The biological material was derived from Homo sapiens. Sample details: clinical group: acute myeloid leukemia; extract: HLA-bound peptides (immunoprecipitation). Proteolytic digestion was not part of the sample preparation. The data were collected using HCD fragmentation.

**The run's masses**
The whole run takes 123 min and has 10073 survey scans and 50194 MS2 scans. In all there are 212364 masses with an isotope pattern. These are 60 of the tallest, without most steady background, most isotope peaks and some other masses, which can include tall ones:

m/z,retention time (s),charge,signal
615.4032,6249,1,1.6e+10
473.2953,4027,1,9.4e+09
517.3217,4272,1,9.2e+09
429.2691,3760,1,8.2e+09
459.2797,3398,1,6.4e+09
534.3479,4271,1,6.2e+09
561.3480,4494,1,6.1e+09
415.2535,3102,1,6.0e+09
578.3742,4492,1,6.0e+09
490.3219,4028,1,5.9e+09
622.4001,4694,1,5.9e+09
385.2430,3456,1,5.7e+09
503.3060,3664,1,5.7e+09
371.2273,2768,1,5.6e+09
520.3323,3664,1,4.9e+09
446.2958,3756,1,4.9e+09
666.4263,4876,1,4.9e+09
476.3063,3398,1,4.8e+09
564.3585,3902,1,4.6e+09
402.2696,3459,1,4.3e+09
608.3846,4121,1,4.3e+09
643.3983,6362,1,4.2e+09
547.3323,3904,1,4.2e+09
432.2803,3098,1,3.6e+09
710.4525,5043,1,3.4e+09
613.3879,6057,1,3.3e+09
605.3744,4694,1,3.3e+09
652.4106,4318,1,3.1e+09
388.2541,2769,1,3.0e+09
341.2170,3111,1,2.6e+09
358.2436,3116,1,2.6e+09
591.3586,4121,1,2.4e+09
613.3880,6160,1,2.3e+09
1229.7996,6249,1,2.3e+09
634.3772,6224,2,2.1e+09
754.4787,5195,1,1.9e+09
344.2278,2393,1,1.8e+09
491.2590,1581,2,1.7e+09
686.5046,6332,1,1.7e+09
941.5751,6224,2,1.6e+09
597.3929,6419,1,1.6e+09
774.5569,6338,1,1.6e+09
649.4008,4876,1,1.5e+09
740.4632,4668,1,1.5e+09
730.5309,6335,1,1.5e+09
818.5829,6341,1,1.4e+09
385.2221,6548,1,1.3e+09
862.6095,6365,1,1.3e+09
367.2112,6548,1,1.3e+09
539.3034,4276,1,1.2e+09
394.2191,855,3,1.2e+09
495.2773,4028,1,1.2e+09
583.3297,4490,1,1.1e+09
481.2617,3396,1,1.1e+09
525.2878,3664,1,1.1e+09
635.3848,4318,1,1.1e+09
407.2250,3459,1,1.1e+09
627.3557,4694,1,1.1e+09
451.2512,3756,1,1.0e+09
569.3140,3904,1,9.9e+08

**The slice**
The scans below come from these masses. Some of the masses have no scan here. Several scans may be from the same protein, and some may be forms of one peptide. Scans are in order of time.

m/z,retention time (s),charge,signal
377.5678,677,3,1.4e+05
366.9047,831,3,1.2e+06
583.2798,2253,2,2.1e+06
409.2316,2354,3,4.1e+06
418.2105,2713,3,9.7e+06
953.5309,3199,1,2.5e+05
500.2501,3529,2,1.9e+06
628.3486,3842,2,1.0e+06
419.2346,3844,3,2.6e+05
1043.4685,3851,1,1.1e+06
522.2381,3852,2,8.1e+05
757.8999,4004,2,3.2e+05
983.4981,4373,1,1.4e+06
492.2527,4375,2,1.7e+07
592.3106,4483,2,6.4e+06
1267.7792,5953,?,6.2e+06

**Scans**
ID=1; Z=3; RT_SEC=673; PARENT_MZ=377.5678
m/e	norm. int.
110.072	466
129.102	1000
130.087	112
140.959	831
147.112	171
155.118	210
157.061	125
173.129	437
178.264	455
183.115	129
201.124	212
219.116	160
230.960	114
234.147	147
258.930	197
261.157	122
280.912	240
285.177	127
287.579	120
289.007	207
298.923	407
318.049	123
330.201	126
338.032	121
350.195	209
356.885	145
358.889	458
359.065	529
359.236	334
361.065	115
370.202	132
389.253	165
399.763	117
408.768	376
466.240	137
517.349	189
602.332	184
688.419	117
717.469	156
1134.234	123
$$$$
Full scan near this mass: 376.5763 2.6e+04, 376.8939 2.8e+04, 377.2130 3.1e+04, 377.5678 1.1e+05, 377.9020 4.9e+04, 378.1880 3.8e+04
Top candidate: NSIVTVKKNK, probability 0.99
From: Mitofusin-2 (MFN2, O95140)
Assigned peaks: 129.102: y1-H2O; 130.087: y1-NH3; 147.112: y1; 261.157: y2; 359.236: y6 2+; 389.253: y3; 399.763: y7-H2O 2+; 408.768: y7 2+; 517.349: y4; 717.469: y6

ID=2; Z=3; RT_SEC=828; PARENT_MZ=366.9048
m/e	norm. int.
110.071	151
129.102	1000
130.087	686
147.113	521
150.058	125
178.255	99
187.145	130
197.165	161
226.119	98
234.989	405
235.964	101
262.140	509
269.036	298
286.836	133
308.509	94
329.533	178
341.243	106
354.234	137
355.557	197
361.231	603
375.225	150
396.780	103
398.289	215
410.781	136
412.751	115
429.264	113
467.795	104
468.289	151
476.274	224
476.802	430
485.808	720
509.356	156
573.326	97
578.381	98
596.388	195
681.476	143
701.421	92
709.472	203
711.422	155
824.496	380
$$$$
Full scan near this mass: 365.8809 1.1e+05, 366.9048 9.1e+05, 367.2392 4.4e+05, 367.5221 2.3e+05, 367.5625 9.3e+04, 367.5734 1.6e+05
Top candidate: KIRKPTLDK, probability 0.99
From: Very-long-chain 3-oxoacyl-CoA reductase (HSD17B12, Q53GQ0)
Assigned peaks: 129.102: y1-H2O; 130.087: y1-NH3; 147.113: y1; 262.140: y2; 354.234: b6-NH3 2+; 361.231: precursor-NH3 3+; 375.225: y3; 398.289: b3; 429.264: y7 2+; 467.795: b8-H2O 2+; 468.289: b8-NH3 2+; 476.274: y4; 476.802: b8 2+; 485.808: y8 2+; 509.356: b4-NH3; 573.326: y5; 701.421: y6

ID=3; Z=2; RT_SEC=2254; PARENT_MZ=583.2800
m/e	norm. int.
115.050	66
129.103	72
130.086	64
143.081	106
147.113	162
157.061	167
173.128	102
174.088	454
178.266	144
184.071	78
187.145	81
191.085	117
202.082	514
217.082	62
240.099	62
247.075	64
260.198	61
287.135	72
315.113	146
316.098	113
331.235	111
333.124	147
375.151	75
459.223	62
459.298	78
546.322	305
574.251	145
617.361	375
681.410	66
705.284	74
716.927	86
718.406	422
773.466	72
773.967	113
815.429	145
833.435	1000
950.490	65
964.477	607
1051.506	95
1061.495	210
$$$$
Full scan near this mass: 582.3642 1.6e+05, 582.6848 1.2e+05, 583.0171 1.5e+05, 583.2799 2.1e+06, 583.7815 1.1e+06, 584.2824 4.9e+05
Top candidate: NSMDTASQAIK, probability 0.99
From: Suppressor of IKBKE 1 (SIKE1, Q9BRV8)
Assigned peaks: 129.103: y1-H2O; 130.086: y1-NH3; 147.113: y1; 174.088: a2; 184.071: b2-H2O; 202.082: b2; 217.082: int(DT); 247.075: int(MD); 260.198: y2; 287.135: int(ASQ); 315.113: b3-H2O; 316.098: b3-NH3; 331.235: y3; 333.124: b3; 375.151: int(DTAS); 459.298: y4; 546.322: y5; 617.361: y6; 718.406: y7; 815.429: y8-H2O; 833.435: y8; 964.477: y9; 1051.506: y10

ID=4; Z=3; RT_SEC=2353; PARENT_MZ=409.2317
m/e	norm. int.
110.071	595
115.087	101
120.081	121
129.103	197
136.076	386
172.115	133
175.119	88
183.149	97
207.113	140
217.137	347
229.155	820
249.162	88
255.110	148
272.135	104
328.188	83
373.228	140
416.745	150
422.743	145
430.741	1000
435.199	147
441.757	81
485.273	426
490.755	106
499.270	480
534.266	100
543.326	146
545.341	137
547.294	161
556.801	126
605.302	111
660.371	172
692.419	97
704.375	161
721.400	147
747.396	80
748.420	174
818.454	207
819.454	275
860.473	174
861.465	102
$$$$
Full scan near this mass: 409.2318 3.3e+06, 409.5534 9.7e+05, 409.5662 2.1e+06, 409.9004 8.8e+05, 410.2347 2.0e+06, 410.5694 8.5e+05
Top candidate: DRYVAVRHPL, probability 0.99
From: G-protein coupled receptor 35 (GPR35, Q9HC97)
Assigned peaks: 110.071: Imm-H; 136.076: Imm-Y; 229.155: y2; 255.110: b2-NH3; 272.135: b2; 430.741: b7 2+; 435.199: b3; 490.755: b8-NH3 2+; 499.270: b8 2+; 534.266: b4; 605.302: b5; 692.419: y6; 704.375: b6; 860.473: b7

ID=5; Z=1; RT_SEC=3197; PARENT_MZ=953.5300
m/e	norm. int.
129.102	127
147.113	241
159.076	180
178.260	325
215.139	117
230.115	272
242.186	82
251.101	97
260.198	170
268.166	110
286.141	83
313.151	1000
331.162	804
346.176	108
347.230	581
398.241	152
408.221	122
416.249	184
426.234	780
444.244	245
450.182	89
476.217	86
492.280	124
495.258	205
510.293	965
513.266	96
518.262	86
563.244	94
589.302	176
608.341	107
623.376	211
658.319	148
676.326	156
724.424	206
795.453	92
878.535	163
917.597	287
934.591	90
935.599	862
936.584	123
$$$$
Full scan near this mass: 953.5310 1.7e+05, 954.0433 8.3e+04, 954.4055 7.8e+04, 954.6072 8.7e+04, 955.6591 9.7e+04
Top candidate: GTTAIYSLK, probability 0.35 / GTTAYISLK, probability 0.35
Assigned peaks, assuming the first: 129.102: y1-H2O; 147.113: y1; 159.076: b2; 242.186: y2-H2O; 251.101: int(YS); 260.198: y2; 313.151: b4-H2O; 331.162: b4; 347.230: y3; 416.249: a5; 426.234: b5-H2O; 444.244: b5; 492.280: y4-H2O; 510.293: y4; 589.302: b6-H2O; 623.376: y5; 676.326: b7-H2O

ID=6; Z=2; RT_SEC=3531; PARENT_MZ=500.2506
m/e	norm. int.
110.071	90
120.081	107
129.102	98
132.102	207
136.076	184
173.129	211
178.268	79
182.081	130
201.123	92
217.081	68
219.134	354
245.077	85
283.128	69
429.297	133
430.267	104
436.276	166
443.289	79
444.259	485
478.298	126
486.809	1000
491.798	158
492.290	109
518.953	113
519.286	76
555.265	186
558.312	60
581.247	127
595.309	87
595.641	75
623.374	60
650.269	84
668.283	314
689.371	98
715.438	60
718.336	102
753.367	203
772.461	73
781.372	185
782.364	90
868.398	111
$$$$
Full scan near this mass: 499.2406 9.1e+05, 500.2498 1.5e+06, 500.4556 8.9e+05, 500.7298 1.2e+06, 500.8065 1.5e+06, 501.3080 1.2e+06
Top candidate: NRYM(+15.99)SISL, probability 0.99
From: G-protein coupled receptor 35 (GPR35, Q9HC97)
Assigned peaks: 132.102: y1; 136.076: Imm-Y; 201.123: y2-H2O; 219.134: y2; 581.247: b4; 650.269: b5-H2O; 668.283: b5; 753.367: a6; 781.372: b6; 868.398: b7

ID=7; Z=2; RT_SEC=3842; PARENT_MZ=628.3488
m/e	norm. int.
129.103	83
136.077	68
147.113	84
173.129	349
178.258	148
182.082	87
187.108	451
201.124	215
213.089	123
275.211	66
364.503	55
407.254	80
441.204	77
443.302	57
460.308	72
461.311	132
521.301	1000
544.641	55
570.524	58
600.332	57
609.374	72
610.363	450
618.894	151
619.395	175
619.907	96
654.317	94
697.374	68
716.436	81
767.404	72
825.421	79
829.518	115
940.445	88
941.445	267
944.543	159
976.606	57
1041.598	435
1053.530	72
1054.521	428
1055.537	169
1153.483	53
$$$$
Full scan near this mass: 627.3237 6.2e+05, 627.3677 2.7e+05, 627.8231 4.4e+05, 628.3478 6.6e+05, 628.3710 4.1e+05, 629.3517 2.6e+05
Top candidate: DVPDLDNVIKK, probability 0.99
From: Very-long-chain 3-oxoacyl-CoA reductase (HSD17B12, Q53GQ0)
Assigned peaks: 129.103: y1-H2O; 147.113: y1; 187.108: a2; 275.211: y2; 521.301: y9 2+; 716.436: y6; 829.518: y7; 944.543: y8; 1041.598: y9

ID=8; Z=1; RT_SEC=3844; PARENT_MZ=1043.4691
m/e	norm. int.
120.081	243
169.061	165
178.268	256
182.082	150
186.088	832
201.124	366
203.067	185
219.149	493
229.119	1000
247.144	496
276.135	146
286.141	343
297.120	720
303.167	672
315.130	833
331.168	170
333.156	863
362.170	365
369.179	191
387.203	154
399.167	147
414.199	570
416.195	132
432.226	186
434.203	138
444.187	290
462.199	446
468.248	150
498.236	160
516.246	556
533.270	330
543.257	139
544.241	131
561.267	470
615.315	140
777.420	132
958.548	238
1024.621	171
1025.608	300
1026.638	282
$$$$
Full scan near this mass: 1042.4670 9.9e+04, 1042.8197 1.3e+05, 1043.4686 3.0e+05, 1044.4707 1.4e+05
Top candidate: VEGQFVDSY, probability 0.99
From: GTP-binding protein Rheb (RHEB, Q15382)
Assigned peaks: 120.081: Imm-F; 182.082: y1; 201.124: a2; 229.119: b2; 286.141: b3; 297.120: int(EGQ-H2O); 315.130: int(EGQ); 333.156: int(GQF); 362.170: int(FVD); 414.199: b4; 432.226: int(GQFV); 462.199: int(EGQF); 533.270: a5; 543.257: b5-H2O; 544.241: b5-NH3; 561.267: b5

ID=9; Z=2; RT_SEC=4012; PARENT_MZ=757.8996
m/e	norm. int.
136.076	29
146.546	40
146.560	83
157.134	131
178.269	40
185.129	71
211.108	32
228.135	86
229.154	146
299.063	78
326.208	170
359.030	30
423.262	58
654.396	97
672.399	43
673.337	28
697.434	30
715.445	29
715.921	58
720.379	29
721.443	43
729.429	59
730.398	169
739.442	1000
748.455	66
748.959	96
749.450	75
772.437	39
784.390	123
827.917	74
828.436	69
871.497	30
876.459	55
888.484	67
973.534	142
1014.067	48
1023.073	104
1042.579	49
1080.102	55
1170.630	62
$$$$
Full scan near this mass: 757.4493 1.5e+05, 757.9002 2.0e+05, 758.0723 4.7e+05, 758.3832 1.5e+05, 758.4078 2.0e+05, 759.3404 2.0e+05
Top candidate: GSSLGAGNVADRVLAQ, probability 0.90
From: ATPase family gene 2 protein homolog A (AFG2A, Q8NB90)
Assigned peaks: 720.379: y15-H2O 2+; 772.437: y7; 871.497: y8; 1042.579: y10; 1170.630: y12

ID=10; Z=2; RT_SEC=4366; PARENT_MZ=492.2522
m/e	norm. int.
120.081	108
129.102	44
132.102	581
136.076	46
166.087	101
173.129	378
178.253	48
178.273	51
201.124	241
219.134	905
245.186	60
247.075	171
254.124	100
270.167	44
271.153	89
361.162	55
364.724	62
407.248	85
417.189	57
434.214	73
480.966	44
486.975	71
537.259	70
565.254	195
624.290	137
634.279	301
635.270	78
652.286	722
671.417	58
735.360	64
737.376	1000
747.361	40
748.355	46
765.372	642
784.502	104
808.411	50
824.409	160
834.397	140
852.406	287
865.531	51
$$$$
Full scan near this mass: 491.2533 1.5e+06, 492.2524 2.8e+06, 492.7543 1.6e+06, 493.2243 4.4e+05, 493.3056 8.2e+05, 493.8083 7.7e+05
Compared with scan 6, this peptide measures about 16.00 Da lighter. Recurring here: scan 6's y1 and y2. Shifted by that mass: scan 6's b4 to 565.254, b5 to 652.286, b6 to 765.372, b7 to 852.406.
Top candidate: NRYMSISL, probability 0.99
From: G-protein coupled receptor 35 (GPR35, Q9HC97)
Assigned peaks: 132.102: y1; 136.076: Imm-Y; 201.124: y2-H2O; 219.134: y2; 254.124: b2-NH3; 271.153: b2; 417.189: b3-NH3; 434.214: b3; 537.259: a4; 565.254: b4; 624.290: a5; 634.279: b5-H2O; 652.286: b5; 737.376: a6; 747.361: b6-H2O; 765.372: b6; 824.409: a7; 834.397: b7-H2O; 852.406: b7

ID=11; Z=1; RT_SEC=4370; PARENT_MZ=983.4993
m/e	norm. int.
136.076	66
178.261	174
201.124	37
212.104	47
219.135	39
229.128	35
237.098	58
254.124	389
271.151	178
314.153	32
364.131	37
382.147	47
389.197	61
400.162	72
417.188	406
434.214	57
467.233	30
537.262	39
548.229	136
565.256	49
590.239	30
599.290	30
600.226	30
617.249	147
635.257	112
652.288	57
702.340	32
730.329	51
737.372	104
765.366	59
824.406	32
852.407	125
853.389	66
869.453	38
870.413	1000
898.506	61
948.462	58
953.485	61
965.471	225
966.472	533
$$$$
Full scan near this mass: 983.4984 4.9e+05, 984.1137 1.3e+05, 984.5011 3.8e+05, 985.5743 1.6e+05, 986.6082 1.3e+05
Same neutral mass as scan 10, at another charge and at about the same time. Recurring here: that scan's b2, b3, b4, b5, b6, b7 and y2.
Top candidate: NRYMSISL, probability 0.99
From: G-protein coupled receptor 35 (GPR35, Q9HC97)
Assigned peaks: 136.076: Imm-Y; 201.124: y2-H2O; 219.135: y2; 271.151: b2; 434.214: b3; 537.262: a4; 548.229: b4-NH3; 565.256: b4; 635.257: b5-NH3; 652.288: b5; 737.372: a6; 765.366: b6; 824.406: a7; 852.407: b7; 869.453: y7; 965.471: precursor-H2O; 966.472: precursor-NH3

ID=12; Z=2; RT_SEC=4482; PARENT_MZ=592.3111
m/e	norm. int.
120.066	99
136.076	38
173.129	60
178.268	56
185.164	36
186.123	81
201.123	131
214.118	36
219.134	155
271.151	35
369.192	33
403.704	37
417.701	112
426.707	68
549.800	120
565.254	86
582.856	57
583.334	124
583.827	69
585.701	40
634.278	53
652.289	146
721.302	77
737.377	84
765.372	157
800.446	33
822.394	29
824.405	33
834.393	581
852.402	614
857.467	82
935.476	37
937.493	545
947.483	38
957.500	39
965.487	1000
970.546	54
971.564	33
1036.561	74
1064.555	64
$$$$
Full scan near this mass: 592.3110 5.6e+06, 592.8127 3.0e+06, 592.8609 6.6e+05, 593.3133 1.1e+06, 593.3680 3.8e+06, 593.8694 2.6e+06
Against scan 11, the neutral mass is about 200.12 Da heavier. The peaks in common include that scan's b2, b4, b5, b6 and b7.
Top candidate: NRYMSISLVT, probability 0.99
From: G-protein coupled receptor 35 (GPR35, Q9HC97)
Assigned peaks: 120.066: y1; 136.076: Imm-Y; 201.123: y2-H2O; 219.134: y2; 271.151: b2; 417.701: b7-H2O 2+; 426.707: b7 2+; 565.254: b4; 634.278: b5-H2O; 652.289: b5; 737.377: a6; 765.372: b6; 824.405: a7; 834.393: b7-H2O; 852.402: b7; 937.493: a8; 947.483: b8-H2O; 965.487: b8; 1036.561: a9; 1064.555: b9

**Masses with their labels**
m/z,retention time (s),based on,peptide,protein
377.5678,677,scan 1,NSIVTVKKNK,MFN2
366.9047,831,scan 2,KIRKPTLDK,HSD17B12
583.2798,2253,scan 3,NSMDTASQAIK,SIKE1
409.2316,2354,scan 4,DRYVAVRHPL,GPR35
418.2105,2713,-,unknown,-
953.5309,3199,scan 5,GTTAIYSLK (only a guess),-
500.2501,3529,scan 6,NRYM(+15.99)SISL,GPR35
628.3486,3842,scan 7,DVPDLDNVIKK,HSD17B12
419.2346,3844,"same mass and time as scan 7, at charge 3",DVPDLDNVIKK,HSD17B12
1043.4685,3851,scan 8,VEGQFVDSY,RHEB
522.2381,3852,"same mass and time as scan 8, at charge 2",VEGQFVDSY,RHEB
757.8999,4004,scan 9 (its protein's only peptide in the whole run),GSSLGAGNVADRVLAQ,AFG2A (rests on one peptide)
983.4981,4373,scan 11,NRYMSISL,GPR35
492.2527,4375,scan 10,NRYMSISL,GPR35
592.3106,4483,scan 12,NRYMSISLVT,GPR35
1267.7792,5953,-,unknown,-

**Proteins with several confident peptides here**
- Scans 2 and 7: 2 peptides of Very-long-chain 3-oxoacyl-CoA reductase (HSD17B12, Q53GQ0). These scans cover residues 146-156 and 241-249 of its 312 residues.
- Scans 4, 6, 10, 11 and 12: 3 peptides of G-protein coupled receptor 35 (GPR35, Q9HC97). These scans cover residues 99-108 and 113-122 of its 309 residues.